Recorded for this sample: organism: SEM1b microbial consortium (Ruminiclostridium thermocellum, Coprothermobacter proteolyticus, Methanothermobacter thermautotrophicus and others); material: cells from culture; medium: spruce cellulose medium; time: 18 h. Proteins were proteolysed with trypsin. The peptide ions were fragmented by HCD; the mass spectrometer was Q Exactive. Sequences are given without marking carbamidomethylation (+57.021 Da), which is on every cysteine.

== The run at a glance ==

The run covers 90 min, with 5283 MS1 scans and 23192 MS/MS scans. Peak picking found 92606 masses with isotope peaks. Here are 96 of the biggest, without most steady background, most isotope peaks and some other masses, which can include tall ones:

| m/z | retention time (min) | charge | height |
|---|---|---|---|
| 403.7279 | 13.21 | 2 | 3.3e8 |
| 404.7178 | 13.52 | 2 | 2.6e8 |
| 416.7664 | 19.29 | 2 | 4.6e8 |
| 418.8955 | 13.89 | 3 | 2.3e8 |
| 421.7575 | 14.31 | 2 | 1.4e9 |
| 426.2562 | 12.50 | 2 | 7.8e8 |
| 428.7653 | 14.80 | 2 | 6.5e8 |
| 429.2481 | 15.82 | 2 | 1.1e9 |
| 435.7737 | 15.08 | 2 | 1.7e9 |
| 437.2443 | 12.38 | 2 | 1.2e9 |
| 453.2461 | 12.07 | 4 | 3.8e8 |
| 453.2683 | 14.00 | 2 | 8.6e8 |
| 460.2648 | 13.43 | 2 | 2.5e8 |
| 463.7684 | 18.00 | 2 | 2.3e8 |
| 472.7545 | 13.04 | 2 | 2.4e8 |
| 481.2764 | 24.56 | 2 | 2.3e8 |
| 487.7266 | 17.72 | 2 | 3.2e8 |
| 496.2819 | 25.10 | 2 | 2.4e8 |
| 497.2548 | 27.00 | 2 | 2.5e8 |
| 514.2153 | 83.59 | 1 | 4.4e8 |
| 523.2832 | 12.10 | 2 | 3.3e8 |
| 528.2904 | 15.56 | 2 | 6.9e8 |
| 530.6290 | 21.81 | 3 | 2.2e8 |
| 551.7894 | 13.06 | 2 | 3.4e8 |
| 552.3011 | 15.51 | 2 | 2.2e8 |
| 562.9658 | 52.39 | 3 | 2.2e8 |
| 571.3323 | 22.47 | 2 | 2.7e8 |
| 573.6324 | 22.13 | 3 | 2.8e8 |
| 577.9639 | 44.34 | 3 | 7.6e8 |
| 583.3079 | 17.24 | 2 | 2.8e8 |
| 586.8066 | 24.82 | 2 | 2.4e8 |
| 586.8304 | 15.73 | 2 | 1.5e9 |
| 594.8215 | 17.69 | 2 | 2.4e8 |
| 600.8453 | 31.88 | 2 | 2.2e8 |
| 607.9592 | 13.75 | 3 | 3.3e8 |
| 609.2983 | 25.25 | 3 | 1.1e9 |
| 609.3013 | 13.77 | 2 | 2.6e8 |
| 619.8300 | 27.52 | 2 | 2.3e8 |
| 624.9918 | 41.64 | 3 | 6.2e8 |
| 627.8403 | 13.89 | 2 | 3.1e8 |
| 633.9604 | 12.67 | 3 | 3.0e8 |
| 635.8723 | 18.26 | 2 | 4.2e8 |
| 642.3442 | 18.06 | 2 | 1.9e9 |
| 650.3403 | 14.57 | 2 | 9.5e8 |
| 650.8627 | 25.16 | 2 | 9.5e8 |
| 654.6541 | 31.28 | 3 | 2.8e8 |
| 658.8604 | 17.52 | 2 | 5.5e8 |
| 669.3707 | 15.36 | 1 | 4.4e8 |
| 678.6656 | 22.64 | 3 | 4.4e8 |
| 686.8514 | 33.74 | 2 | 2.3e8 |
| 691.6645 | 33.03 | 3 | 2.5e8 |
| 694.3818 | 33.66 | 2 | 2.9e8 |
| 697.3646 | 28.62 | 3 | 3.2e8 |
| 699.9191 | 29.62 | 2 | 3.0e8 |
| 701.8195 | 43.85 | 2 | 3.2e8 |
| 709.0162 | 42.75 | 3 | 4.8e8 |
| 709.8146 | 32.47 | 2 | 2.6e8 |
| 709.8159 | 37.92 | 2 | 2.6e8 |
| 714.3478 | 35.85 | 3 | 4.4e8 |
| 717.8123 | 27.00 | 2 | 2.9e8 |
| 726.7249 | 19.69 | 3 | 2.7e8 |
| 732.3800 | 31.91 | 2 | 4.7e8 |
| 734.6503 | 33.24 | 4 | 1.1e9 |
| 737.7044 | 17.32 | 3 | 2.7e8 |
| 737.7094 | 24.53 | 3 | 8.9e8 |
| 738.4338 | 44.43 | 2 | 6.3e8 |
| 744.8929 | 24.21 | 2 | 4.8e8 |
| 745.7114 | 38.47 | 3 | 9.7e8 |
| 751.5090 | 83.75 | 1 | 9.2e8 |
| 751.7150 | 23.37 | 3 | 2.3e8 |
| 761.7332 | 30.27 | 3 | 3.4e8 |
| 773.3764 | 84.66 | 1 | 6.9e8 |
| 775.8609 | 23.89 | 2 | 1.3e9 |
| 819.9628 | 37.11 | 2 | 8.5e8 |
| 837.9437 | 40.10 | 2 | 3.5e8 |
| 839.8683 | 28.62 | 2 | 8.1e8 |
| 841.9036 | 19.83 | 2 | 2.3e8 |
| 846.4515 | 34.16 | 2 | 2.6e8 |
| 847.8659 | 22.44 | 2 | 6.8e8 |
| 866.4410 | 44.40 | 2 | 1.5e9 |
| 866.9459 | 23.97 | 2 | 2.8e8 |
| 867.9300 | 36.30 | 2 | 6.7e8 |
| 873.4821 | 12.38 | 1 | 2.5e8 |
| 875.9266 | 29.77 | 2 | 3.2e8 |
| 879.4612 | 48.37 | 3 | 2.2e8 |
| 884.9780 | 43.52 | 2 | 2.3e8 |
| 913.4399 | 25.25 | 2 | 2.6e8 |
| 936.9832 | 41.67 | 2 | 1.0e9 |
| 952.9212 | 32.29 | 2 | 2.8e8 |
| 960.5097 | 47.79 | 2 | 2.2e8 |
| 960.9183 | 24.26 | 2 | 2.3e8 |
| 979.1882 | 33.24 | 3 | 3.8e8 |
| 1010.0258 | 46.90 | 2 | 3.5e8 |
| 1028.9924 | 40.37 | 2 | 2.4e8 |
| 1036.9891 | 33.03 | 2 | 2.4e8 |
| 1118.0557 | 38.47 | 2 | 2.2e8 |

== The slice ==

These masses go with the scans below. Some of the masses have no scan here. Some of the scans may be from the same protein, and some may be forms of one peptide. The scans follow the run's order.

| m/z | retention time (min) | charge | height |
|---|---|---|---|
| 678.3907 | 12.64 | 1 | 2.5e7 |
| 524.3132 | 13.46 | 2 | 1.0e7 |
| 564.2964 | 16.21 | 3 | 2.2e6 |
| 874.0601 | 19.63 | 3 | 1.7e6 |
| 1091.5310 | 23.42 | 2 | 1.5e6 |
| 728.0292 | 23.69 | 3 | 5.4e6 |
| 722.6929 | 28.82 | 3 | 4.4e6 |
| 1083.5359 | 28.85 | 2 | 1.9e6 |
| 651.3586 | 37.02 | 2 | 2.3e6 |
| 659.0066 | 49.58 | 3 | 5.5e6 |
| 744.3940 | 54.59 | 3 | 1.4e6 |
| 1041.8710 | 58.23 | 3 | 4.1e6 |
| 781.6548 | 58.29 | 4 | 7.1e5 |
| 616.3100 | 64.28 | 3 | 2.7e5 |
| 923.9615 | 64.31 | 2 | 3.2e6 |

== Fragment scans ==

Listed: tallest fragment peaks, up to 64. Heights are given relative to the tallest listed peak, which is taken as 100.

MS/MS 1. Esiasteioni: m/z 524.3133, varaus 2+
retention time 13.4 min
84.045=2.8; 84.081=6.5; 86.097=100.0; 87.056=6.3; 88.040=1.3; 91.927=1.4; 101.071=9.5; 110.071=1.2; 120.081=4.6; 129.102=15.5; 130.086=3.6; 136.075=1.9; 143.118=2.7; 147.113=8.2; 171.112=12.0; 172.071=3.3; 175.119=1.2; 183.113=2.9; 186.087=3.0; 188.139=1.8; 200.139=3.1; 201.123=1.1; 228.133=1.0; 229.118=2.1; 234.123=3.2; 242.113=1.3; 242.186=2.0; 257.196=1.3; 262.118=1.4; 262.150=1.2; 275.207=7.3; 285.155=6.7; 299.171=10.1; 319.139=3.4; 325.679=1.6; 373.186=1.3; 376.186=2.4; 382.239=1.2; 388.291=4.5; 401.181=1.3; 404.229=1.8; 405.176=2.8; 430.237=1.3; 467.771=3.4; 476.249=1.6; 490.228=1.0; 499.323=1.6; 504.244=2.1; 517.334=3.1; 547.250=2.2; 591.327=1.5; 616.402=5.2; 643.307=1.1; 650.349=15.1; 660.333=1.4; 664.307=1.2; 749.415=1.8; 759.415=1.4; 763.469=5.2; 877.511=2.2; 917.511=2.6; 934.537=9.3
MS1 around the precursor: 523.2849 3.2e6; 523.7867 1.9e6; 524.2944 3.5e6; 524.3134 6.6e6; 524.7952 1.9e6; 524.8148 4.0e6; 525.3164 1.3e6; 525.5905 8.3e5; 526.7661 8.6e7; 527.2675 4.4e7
Ranking:
1) IGNFVEIKK | confident
From: Bifunctional protein GlmU (glmU, B5Y8K8, Coprothermobacter proteolyticus)
What each peak is: y1 (147.11); y2 (275.21); y3 (388.29); y4 (517.33); y5 (616.40); y6 (763.47); y6++ (382.24); y7 (877.51); y8 (934.54); y8++ (467.77); b2 (171.11); b3 (285.16); b6 (660.33); y1-H2O (129.10); y1-NH3 (130.09); y2-H2O (257.20); y4-H2O (499.32); y8-NH3 (917.51); b6-NH3 (643.31); a2 (143.12); int GN (172.07); int VE-CO (201.12); int VE (229.12); int NF-CO (234.12); int IK (242.19); int NF (262.12); int GNF (319.14); int FVE (376.19); int NFVE (490.23); immonium E-H2O (84.05); immonium K-NH3 (84.08); immonium L/I (86.10); immonium N (87.06); immonium F (120.08)

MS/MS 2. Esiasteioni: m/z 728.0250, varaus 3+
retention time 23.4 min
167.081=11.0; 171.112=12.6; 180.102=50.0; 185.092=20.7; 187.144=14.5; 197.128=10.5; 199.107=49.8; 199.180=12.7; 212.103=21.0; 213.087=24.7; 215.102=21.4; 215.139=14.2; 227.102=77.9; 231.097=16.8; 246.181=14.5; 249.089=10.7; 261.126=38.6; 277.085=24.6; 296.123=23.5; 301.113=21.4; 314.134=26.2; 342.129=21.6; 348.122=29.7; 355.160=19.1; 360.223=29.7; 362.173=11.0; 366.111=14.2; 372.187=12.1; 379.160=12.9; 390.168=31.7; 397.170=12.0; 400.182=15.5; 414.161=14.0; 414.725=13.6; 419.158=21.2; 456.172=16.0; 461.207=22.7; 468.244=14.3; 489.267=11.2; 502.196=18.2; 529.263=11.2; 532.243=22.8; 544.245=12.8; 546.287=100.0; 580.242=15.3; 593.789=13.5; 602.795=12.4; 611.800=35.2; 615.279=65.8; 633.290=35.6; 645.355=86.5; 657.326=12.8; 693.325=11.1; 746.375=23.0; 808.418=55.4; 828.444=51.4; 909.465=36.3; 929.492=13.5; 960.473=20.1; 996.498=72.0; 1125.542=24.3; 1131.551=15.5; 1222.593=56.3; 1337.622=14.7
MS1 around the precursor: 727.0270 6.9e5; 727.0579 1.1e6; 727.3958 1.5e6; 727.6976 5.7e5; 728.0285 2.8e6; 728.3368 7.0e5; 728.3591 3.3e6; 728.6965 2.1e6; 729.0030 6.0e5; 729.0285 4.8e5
Ranking:
1) IM[Oxidation]EAATIVDPESTYVGENVK | confident
From: Bifunctional protein GlmU (glmU, B5Y8K8, Coprothermobacter proteolyticus)
What each peak is: y2 (246.18); y3 (360.22); y4 (489.27); y5 (546.29); y6 (645.36); y7 (808.42); y8 (909.47); y9 (996.50); y10 (1125.54); y11 (1222.59); y11++ (611.80); y12 (1337.62); b2 (261.13); b3 (390.17); b4 (461.21); b5 (532.24); b6 (633.29); b7 (746.38); b9 (960.47); y5-NH3 (529.26); y11-H2O++ (602.80); b2-CH4SO (197.13); b5-CH4SO (468.24); b6-H2O (615.28); a3 (362.17); int DP-CO (185.09); int TI-CO (187.14); int PE-CO (199.11); int DP (213.09); int VD (215.10); int TI (215.14); int PE (227.10); int M[Oxidation]E-CO (249.09); int M[Oxidation]E (277.09); int PES-H2O (296.12); int GEN (301.11); int PES (314.13); int DPE (342.13); int M[Oxidation]EA (348.12); int VGEN (400.18); int M[Oxidation]EAA (419.16)

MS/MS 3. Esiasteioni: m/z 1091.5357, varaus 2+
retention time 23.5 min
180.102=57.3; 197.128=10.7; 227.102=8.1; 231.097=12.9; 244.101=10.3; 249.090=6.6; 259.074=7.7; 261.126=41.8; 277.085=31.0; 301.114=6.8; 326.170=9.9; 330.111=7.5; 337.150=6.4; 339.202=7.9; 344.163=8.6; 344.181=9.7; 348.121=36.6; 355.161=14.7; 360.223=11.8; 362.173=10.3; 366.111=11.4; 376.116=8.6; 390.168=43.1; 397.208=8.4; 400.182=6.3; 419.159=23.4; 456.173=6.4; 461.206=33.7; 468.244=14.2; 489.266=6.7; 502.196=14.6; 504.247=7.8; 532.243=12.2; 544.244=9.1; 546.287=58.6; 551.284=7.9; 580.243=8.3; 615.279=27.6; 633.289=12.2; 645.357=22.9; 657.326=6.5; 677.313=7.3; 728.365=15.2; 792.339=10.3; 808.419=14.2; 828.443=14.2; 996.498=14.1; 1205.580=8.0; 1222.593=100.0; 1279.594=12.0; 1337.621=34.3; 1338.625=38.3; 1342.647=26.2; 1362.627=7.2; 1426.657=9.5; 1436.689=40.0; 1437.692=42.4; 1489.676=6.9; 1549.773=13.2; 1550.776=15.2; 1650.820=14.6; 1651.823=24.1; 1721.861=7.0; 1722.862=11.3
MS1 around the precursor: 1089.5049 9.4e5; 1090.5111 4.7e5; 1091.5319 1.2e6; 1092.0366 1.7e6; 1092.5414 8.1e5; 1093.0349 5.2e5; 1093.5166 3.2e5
Same neutral mass as scan 2, at another charge and at about the same time. Shared peaks include scan 2's y3, y4, y5, y6, y7, y9, y11 and y12.
Ranking:
1) IM[Oxidation]EAATIVDPESTYVGENVK | confident
From: Bifunctional protein GlmU (glmU, B5Y8K8, Coprothermobacter proteolyticus)
What each peak is: y3 (360.22); y4 (489.27); y5 (546.29); y6 (645.36); y7 (808.42); y9 (996.50); y11 (1222.59); y12 (1337.62); y13 (1436.69); y14 (1549.77); y15 (1650.82); y16 (1721.86); b2 (261.13); b3 (390.17); b4 (461.21); b5 (532.24); b6 (633.29); b2-CH4SO (197.13); b3-CH4SO (326.17); b4-CH4SO (397.21); b5-CH4SO (468.24); b6-H2O (615.28); b7-H2O (728.37); a3 (362.17); a5 (504.25); int PE (227.10); int M[Oxidation]E-CO (249.09); int M[Oxidation]E-H2O (259.07); int M[Oxidation]E (277.09); int GEN (301.11); int M[Oxidation]EA-H2O (330.11); int M[Oxidation]EA (348.12); int VGEN (400.18); int M[Oxidation]EAA (419.16); int PESTYV (677.31); y12 iso1 (1338.63); y13 iso1 (1437.69); y14 iso1 (1550.78); y15 iso1 (1651.82); y16 iso1 (1722.86)

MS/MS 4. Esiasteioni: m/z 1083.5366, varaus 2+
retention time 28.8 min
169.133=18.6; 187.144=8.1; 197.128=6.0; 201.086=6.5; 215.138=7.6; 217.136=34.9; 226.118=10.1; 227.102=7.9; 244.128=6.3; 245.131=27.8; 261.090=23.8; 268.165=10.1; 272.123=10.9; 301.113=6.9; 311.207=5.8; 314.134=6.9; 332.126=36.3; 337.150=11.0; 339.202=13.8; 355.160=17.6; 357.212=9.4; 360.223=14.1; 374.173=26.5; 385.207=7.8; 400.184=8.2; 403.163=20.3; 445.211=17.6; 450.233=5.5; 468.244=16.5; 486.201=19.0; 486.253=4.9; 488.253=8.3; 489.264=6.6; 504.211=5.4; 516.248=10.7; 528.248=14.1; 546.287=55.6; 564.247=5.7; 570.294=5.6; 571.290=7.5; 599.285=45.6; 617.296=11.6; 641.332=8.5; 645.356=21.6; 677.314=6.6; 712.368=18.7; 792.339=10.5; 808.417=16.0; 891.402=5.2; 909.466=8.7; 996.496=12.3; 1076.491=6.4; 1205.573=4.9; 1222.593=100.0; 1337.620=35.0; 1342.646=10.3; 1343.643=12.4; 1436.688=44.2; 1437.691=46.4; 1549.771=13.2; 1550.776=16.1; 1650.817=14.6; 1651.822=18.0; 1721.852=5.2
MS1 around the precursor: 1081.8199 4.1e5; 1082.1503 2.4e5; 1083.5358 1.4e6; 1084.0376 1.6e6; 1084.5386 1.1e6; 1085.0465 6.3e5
Relative to scan 2, the neutral mass is about 15.99 Da lighter. The peaks in common include scan 2's y4, y5, y6, y7, y8, y9, y11 and y12. Moved by the same mass: scan 2's b2 to 245.13, b3 to 374.17, b4 to 445.21, b5 to 516.25, b6 to 617.30.
Ranking:
1) IMEAATIVDPESTYVGENVK | confident
From: Bifunctional protein GlmU (glmU, B5Y8K8, Coprothermobacter proteolyticus)
What each peak is: y3 (360.22); y4 (489.26); y5 (546.29); y6 (645.36); y7 (808.42); y8 (909.47); y9 (996.50); y11 (1222.59); y12 (1337.62); y13 (1436.69); y14 (1549.77); y15 (1650.82); y16 (1721.85); b2 (245.13); b3 (374.17); b4 (445.21); b5 (516.25); b6 (617.30); y11-NH3 (1205.57); b6-H2O (599.29); b7-H2O (712.37); a2 (217.14); a5 (488.25); int TI-CO (187.14); int TI-H2O (197.13); int EA (201.09); int TI (215.14); int AAT-H2O (226.12); int PE (227.10); int AAT (244.13); int ME (261.09); int EAA (272.12); int GEN (301.11); int PES (314.13); int MEA (332.13); int AATI (357.21); int VGEN (400.18); int MEAA (403.16); int PESTYV (677.31); y13 iso1 (1437.69); y14 iso1 (1550.78); y15 iso1 (1651.82)

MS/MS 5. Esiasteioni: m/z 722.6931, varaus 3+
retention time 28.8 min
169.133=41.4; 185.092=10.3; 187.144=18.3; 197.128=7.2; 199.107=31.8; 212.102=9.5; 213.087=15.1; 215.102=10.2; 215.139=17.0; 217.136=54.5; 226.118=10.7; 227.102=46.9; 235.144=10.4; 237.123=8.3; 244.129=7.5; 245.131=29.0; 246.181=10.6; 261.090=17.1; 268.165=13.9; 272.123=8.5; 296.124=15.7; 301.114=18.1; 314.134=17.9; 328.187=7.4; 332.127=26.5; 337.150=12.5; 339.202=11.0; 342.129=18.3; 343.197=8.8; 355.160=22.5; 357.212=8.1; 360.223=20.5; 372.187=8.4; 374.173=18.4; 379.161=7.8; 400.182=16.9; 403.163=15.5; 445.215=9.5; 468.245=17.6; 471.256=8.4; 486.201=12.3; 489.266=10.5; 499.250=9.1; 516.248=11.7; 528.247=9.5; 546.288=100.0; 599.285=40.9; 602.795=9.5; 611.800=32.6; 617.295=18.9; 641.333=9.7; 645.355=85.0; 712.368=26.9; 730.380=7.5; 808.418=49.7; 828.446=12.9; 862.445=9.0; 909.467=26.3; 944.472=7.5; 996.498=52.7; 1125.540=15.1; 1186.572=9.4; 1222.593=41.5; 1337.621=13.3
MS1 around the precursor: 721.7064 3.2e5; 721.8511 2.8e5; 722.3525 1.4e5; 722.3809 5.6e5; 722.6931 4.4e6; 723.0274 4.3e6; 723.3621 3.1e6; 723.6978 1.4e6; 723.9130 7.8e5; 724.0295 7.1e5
Same neutral mass as scan 4, at another charge and at about the same time. Shared peaks include scan 4's y4, y5, y6, y7, y8, y9, y11 and y12.
Ranking:
1) IMEAATIVDPESTYVGENVK | confident
From: Bifunctional protein GlmU (glmU, B5Y8K8, Coprothermobacter proteolyticus)
What each peak is: y2 (246.18); y3 (360.22); y4 (489.27); y5 (546.29); y6 (645.36); y7 (808.42); y8 (909.47); y9 (996.50); y10 (1125.54); y11 (1222.59); y11++ (611.80); y12 (1337.62); b2 (245.13); b3 (374.17); b4 (445.22); b5 (516.25); b6 (617.30); b7 (730.38); b9 (944.47); y3-NH3 (343.20); y4-H2O (471.26); y11-H2O++ (602.80); b6-H2O (599.29); b7-H2O (712.37); a2 (217.14); int DP-CO (185.09); int TI-CO (187.14); int TI-H2O (197.13); int PE-CO (199.11); int DP (213.09); int VD (215.10); int TI (215.14); int AAT-H2O (226.12); int PE (227.10); int AAT (244.13); int ME (261.09); int EAA (272.12); int PES-H2O (296.12); int GEN (301.11); int PES (314.13); int IVD (328.19); int MEA (332.13); int DPE (342.13); int AATI (357.21); int VGEN (400.18); int MEAA (403.16)

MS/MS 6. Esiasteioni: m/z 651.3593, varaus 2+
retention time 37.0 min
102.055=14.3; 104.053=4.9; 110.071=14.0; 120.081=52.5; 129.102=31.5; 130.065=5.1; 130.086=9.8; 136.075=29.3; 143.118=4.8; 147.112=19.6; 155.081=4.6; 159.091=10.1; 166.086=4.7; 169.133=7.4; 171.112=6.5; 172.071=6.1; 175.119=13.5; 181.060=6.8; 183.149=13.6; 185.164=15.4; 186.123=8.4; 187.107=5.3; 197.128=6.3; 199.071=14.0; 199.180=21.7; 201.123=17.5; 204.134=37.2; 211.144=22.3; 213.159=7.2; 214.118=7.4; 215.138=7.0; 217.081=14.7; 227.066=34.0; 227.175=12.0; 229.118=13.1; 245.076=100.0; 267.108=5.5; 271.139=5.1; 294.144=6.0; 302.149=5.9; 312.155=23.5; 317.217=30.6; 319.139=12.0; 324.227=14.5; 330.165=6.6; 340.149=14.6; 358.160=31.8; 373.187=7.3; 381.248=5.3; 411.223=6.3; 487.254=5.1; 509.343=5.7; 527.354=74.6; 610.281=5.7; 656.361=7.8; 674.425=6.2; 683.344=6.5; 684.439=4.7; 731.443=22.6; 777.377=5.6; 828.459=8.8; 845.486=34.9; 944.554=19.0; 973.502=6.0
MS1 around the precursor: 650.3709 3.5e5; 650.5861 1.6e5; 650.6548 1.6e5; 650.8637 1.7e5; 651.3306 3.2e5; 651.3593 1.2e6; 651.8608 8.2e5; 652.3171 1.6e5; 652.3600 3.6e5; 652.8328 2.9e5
Ranking:
1) EDIVNGFPLLGK | confident
From: Bifunctional protein GlmU (glmU, B5Y8K8, Coprothermobacter proteolyticus)
What each peak is: y1 (147.11); y2 (204.13); y3 (317.22); y5 (527.35); y6 (674.43); y7 (731.44); y8 (845.49); y9 (944.55); b2 (245.08); b3 (358.16); y1-H2O (129.10); y1-NH3 (130.09); y2-H2O (186.12); y2-NH3 (187.11); y8-NH3 (828.46); b2-H2O (227.07); b3-H2O (340.15); b6-H2O (610.28); a1 (102.06); a2 (217.08); a3 (330.17); int LG-CO (143.12); int LG (171.11); int NG (172.07); int PL-CO (183.15); int IV-CO (185.16); int LL-CO (199.18); int DI-CO (201.12); int PL (211.14); int IV (213.16); int VN (214.12); int LL (227.18); int DI (229.12); int VNG (271.14); int GFP (302.15); int NGF (319.14); int PLL (324.23); int PLLG (381.25); immonium F (120.08)

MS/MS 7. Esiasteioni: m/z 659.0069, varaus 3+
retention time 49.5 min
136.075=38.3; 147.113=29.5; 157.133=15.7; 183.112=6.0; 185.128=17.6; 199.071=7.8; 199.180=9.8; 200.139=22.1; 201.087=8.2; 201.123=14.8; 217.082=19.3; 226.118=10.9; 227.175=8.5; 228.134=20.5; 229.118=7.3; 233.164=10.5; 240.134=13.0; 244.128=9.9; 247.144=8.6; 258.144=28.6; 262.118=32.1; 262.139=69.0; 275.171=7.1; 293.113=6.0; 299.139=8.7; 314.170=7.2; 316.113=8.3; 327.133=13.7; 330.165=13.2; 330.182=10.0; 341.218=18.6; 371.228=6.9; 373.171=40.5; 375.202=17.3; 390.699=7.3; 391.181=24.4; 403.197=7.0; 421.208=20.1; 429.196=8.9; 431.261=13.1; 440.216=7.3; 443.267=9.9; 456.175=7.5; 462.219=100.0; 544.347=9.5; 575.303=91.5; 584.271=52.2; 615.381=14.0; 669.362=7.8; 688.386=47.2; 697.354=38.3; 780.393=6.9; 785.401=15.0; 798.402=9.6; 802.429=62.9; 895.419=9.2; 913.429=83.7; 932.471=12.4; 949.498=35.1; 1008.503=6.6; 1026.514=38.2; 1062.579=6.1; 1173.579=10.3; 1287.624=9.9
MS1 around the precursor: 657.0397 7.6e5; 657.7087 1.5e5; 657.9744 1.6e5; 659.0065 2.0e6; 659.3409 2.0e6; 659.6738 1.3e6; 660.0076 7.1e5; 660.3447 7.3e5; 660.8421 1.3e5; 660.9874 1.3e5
Ranking:
1) KEYYITDLFNLLAEDK | confident
From: Bifunctional protein GlmU (glmU, B5Y8K8, Coprothermobacter proteolyticus)
What each peak is: y1 (147.11); y2 (262.14); y3 (391.18); y4 (462.22); y5 (575.30); y6 (688.39); y7 (802.43); y8 (949.50); y9 (1062.58); b2 (258.14); b3 (421.21); b4 (584.27); b5 (697.35); b6 (798.40); b7 (913.43); b8 (1026.51); b9 (1173.58); b10 (1287.62); y2-H2O (244.13); y3-H2O (373.17); y7-NH3 (785.40); y8-NH3 (932.47); b2-H2O (240.13); b3-H2O (403.20); b6-H2O (780.39); b6-H2O++ (390.70); b7-H2O (895.42); b8-H2O (1008.50); a5 (669.36); int LA-CO (157.13); int LA (185.13); int TD-H2O (199.07); int LL-CO (199.18); int NL-CO (200.14); int AE (201.09); int DL-CO (201.12); int TD (217.08); int LL (227.18); int NL (228.13); int DL (229.12); int FN (262.12); int EY (293.11); int YY-CO (299.14); int LAE (314.17); int AED (316.11); int YY (327.13); int ITD (330.17); int NLL (341.22); int LFN (375.20); int LAED (429.20); int YYI (440.22); int EYY (456.18); immonium Y (136.08)

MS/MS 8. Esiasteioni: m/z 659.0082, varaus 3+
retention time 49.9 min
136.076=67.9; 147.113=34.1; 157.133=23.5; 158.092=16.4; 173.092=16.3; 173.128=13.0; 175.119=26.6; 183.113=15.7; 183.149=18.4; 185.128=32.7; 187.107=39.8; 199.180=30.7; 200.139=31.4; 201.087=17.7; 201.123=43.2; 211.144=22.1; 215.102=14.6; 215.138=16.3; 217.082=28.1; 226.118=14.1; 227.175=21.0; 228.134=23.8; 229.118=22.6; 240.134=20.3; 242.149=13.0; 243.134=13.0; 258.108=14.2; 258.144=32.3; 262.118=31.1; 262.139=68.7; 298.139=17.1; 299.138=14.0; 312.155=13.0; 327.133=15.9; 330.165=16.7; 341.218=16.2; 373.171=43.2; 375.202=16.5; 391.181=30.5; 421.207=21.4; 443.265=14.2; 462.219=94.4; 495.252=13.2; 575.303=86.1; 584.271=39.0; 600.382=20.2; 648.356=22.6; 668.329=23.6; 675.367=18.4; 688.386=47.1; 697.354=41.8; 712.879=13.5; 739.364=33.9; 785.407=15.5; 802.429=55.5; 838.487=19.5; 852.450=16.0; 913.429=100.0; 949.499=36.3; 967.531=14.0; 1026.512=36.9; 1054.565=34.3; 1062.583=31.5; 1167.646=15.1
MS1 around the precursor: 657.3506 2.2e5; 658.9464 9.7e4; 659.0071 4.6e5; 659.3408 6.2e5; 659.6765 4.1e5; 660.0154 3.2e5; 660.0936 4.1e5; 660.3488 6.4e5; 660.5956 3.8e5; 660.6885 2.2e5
Same precursor as scan 7 and at about the same time. The peaks in common include that scan's y2, y3, y4, y5, y6, y7, y8 and y9.
Ranking:
1) KEYYITDLFNLLAEDK | confident
From: Bifunctional protein GlmU (glmU, B5Y8K8, Coprothermobacter proteolyticus)
What each peak is: y1 (147.11); y2 (262.14); y3 (391.18); y4 (462.22); y5 (575.30); y6 (688.39); y7 (802.43); y8 (949.50); y9 (1062.58); b2 (258.14); b3 (421.21); b4 (584.27); b5 (697.35); b7 (913.43); b8 (1026.51); y3-H2O (373.17); y7-NH3 (785.41); b2-H2O (240.13); int LA-CO (157.13); int AE-CO (173.09); int LA (185.13); int LL-CO (199.18); int NL-CO (200.14); int AE (201.09); int DL-CO (201.12); int IT (215.14); int TD (217.08); int LL (227.18); int NL (228.13); int DL (229.12); int FN (262.12); int YY-CO (299.14); int ITD-H2O (312.16); int YY (327.13); int ITD (330.17); int NLL (341.22); int LFN (375.20); immonium Y (136.08)

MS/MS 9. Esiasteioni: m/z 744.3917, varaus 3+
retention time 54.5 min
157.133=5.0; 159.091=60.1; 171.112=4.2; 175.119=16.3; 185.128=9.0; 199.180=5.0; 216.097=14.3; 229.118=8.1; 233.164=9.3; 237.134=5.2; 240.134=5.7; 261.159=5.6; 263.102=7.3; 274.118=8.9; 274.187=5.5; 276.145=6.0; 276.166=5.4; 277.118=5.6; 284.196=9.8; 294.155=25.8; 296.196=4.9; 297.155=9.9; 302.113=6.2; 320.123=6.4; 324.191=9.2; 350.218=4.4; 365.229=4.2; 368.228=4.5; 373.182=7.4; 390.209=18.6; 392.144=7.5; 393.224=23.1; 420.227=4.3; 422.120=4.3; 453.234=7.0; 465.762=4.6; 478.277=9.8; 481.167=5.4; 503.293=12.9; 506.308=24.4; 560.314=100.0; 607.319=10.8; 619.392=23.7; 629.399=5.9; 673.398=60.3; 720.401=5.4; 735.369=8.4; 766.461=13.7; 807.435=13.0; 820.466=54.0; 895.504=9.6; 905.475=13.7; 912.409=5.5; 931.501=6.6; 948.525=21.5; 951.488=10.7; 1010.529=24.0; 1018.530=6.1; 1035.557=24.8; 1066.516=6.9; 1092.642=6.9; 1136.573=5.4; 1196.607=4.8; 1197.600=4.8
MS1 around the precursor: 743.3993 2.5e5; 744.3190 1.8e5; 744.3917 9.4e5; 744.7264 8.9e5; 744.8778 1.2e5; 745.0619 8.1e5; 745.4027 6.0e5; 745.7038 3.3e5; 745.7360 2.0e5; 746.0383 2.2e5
Ranking:
1) GVHVLLFEDWSQFLGINTR | confident
From: Bifunctional protein GlmU (glmU, B5Y8K8, Coprothermobacter proteolyticus)
What each peak is: y1 (175.12); y2 (276.17); y3 (390.21); y4 (503.29); y5 (560.31); y6 (673.40); y7 (820.47); y8 (948.53); y9 (1035.56); b3 (294.16); b4 (393.22); b5 (506.31); b6 (619.39); b7 (766.46); b8 (895.50); b9 (1010.53); b10 (1196.61); y3-NH3 (373.18); y8-NH3 (931.50); y8-H2O++ (465.76); y9-NH3 (1018.53); b3-H2O (276.15); a4 (365.23); int LG (171.11); int SQ (216.10); int LF-CO (233.16); int VH (237.13); int LF (261.16); int WS (274.12); int FE (277.12); int LGI (284.20); int DW (302.11); int HVL (350.22); int FED (392.14); immonium W (159.09)

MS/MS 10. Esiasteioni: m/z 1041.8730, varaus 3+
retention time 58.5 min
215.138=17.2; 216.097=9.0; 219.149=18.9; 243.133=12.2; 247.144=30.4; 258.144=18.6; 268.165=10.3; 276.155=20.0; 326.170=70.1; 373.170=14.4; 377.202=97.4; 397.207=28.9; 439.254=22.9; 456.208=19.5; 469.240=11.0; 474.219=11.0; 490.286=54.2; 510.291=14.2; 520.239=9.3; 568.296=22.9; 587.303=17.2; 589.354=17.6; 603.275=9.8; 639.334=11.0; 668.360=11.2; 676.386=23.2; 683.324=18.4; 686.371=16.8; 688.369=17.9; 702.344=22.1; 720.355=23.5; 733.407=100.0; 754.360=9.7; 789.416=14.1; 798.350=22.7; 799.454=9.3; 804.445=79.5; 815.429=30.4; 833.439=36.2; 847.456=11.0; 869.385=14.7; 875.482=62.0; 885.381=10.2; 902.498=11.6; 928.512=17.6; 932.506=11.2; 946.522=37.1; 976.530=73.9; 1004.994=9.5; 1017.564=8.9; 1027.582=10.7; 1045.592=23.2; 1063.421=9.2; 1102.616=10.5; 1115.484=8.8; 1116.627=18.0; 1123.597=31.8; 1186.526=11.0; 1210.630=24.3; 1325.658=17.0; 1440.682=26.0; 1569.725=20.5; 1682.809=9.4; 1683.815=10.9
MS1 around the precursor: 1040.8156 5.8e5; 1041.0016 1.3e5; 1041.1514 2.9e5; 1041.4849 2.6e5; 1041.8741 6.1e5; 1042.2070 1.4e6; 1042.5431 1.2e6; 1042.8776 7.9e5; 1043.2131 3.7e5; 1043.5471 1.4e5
Ranking:
1) VFIGSDTILVAPVELEDDSFTAAGSVITEK | confident
From: Bifunctional protein GlmU (glmU, B5Y8K8, Coprothermobacter proteolyticus)
What each peak is: y2 (276.16); y3 (377.20); y4 (490.29); y5 (589.35); y6 (676.39); y7 (733.41); y8 (804.45); y9 (875.48); y10 (976.53); y11 (1123.60); y12 (1210.63); y13 (1325.66); y14 (1440.68); y15 (1569.73); y16 (1682.81); b2 (247.14); b7 (720.36); b8 (833.44); b9 (946.52); b10 (1045.59); b11 (1116.63); y2-H2O (258.14); b7-H2O (702.34); b8-H2O (815.43); b9-H2O (928.51); b10-H2O (1027.58); a2 (219.15); int TI (215.14); int AGS (216.10); int EL (243.13); int VAP (268.17); int PVE (326.17); int IGSD (373.17); int APVE (397.21); int PVEL (439.25); int PVELE (568.30); int PVELED (683.32); y16 iso1 (1683.82)

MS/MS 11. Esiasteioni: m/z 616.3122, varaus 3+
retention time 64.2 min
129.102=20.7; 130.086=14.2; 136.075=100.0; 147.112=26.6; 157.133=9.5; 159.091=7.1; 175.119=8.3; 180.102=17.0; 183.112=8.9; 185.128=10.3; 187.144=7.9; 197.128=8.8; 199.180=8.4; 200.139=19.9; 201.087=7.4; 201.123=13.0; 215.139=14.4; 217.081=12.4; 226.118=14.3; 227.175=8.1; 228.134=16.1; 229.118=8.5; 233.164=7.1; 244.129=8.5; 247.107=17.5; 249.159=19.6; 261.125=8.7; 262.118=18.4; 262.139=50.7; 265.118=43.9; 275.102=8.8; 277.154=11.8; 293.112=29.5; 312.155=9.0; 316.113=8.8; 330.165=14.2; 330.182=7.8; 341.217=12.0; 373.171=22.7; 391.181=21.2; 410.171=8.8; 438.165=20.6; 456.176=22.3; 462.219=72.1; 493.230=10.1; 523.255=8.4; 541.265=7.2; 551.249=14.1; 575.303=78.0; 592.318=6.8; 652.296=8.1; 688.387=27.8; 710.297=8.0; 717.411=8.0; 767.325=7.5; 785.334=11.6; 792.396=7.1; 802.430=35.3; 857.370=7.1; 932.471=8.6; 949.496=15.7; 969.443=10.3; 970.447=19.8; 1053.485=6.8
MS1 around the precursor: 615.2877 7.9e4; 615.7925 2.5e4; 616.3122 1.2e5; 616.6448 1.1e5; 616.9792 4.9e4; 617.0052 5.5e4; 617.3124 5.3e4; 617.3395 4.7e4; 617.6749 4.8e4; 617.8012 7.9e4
Against scan 7, the neutral mass is about 128.08 Da lighter. The peaks in common include that scan's y1, y2, y3, y4, y5, y6, y7 and y8. Shifted by that mass: that scan's b4 to 456.18 (b3 here), b7 to 785.33 (b6 here).
Ranking:
1) EYYITDLFNLLAEDK | probable
From: Bifunctional protein GlmU (glmU, B5Y8K8, Coprothermobacter proteolyticus)
What each peak is: y1 (147.11); y2 (262.14); y3 (391.18); y4 (462.22); y5 (575.30); y6 (688.39); y7 (802.43); y8 (949.50); b2 (293.11); b3 (456.18); b6 (785.33); y1-H2O (129.10); y1-NH3 (130.09); y2-H2O (244.13); y3-H2O (373.17); y8-NH3 (932.47); b2-H2O (275.10); b3-H2O (438.17); b4-H2O (551.25); b5-H2O (652.30); b6-H2O (767.33); a2 (265.12); int LA-CO (157.13); int LA (185.13); int IT-CO (187.14); int IT-H2O (197.13); int LL-CO (199.18); int NL-CO (200.14); int AE (201.09); int DL-CO (201.12); int IT (215.14); int TD (217.08); int LL (227.18); int NL (228.13); int DL (229.12); int YI-CO (249.16); int FN (262.12); int YI (277.15); int ITD-H2O (312.16); int AED (316.11); int ITD (330.17); int NLL (341.22); int YITD (493.23); int YYIT (541.27); immonium Y (136.08)

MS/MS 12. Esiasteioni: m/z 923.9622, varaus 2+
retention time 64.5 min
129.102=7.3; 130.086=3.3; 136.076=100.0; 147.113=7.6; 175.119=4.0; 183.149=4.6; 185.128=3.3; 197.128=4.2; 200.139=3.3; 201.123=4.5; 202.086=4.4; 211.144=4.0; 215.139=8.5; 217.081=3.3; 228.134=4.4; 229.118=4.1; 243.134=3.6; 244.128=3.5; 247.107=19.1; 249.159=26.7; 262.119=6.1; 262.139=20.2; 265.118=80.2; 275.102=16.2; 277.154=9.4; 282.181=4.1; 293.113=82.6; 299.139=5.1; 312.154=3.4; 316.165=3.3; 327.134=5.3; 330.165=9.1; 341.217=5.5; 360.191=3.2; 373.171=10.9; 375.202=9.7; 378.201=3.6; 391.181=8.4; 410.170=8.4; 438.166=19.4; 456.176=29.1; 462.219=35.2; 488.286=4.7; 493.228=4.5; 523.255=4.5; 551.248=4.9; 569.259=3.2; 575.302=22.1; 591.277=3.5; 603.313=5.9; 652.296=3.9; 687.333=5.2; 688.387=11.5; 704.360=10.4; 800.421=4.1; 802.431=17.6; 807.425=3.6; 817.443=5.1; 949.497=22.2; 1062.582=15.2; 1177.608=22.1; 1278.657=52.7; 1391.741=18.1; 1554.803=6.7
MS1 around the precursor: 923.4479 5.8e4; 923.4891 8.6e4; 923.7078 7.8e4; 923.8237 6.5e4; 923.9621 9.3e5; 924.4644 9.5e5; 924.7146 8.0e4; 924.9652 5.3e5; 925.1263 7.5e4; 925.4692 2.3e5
Same neutral mass as scan 11, in a different charge state and at about the same time. Shared peaks include that scan's y1, y2, y3, y4, y5, y6, y7 and y8.
Ranking:
1) EYYITDLFNLLAEDK | confident
From: Bifunctional protein GlmU (glmU, B5Y8K8, Coprothermobacter proteolyticus)
What each peak is: y1 (147.11); y2 (262.14); y3 (391.18); y4 (462.22); y5 (575.30); y6 (688.39); y7 (802.43); y8 (949.50); y9 (1062.58); y10 (1177.61); y11 (1278.66); y12 (1391.74); y13 (1554.80); b2 (293.11); b3 (456.18); b4 (569.26); y1-H2O (129.10); y1-NH3 (130.09); y2-H2O (244.13); y3-H2O (373.17); b2-H2O (275.10); b3-H2O (438.17); b4-H2O (551.25); b5-H2O (652.30); a2 (265.12); int LA (185.13); int IT-H2O (197.13); int NL-CO (200.14); int DL-CO (201.12); int IT (215.14); int TD (217.08); int NL (228.13); int DL (229.12); int YI-CO (249.16); int FN (262.12); int YI (277.15); int YY-CO (299.14); int ITD-H2O (312.15); int YY (327.13); int ITD (330.17); int NLL (341.22); int YIT-H2O (360.19); int LFN (375.20); int YIT (378.20); int LFNL (488.29); int YITD (493.23); immonium Y (136.08)

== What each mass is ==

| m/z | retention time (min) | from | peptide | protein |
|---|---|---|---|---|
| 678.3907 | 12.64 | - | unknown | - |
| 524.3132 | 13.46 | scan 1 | IGNFVEIKK | glmU |
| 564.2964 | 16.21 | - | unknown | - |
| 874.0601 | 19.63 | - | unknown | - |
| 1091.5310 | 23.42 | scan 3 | IM[Oxidation]EAATIVDPESTYVGENVK | glmU |
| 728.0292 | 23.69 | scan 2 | IM[Oxidation]EAATIVDPESTYVGENVK | glmU |
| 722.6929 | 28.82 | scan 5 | IMEAATIVDPESTYVGENVK | glmU |
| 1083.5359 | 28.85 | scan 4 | IMEAATIVDPESTYVGENVK | glmU |
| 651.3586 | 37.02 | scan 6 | EDIVNGFPLLGK | glmU |
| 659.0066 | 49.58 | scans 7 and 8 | KEYYITDLFNLLAEDK | glmU |
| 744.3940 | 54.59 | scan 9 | GVHVLLFEDWSQFLGINTR | glmU |
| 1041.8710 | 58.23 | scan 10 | VFIGSDTILVAPVELEDDSFTAAGSVITEK | glmU |
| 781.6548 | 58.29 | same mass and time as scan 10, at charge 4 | VFIGSDTILVAPVELEDDSFTAAGSVITEK | glmU |
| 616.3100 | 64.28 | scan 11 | EYYITDLFNLLAEDK | glmU |
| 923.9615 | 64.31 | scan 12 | EYYITDLFNLLAEDK | glmU |

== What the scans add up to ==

- Scans 1, 2, 3, 4, 5, 6, 7, 8, 9, 10, 11 and 12: 7 peptides of Bifunctional protein GlmU (glmU, B5Y8K8, Coprothermobacter proteolyticus). These scans cover residues 169-180, 185-219, 237-256, 332-340 and 389-418 of its 449 residues.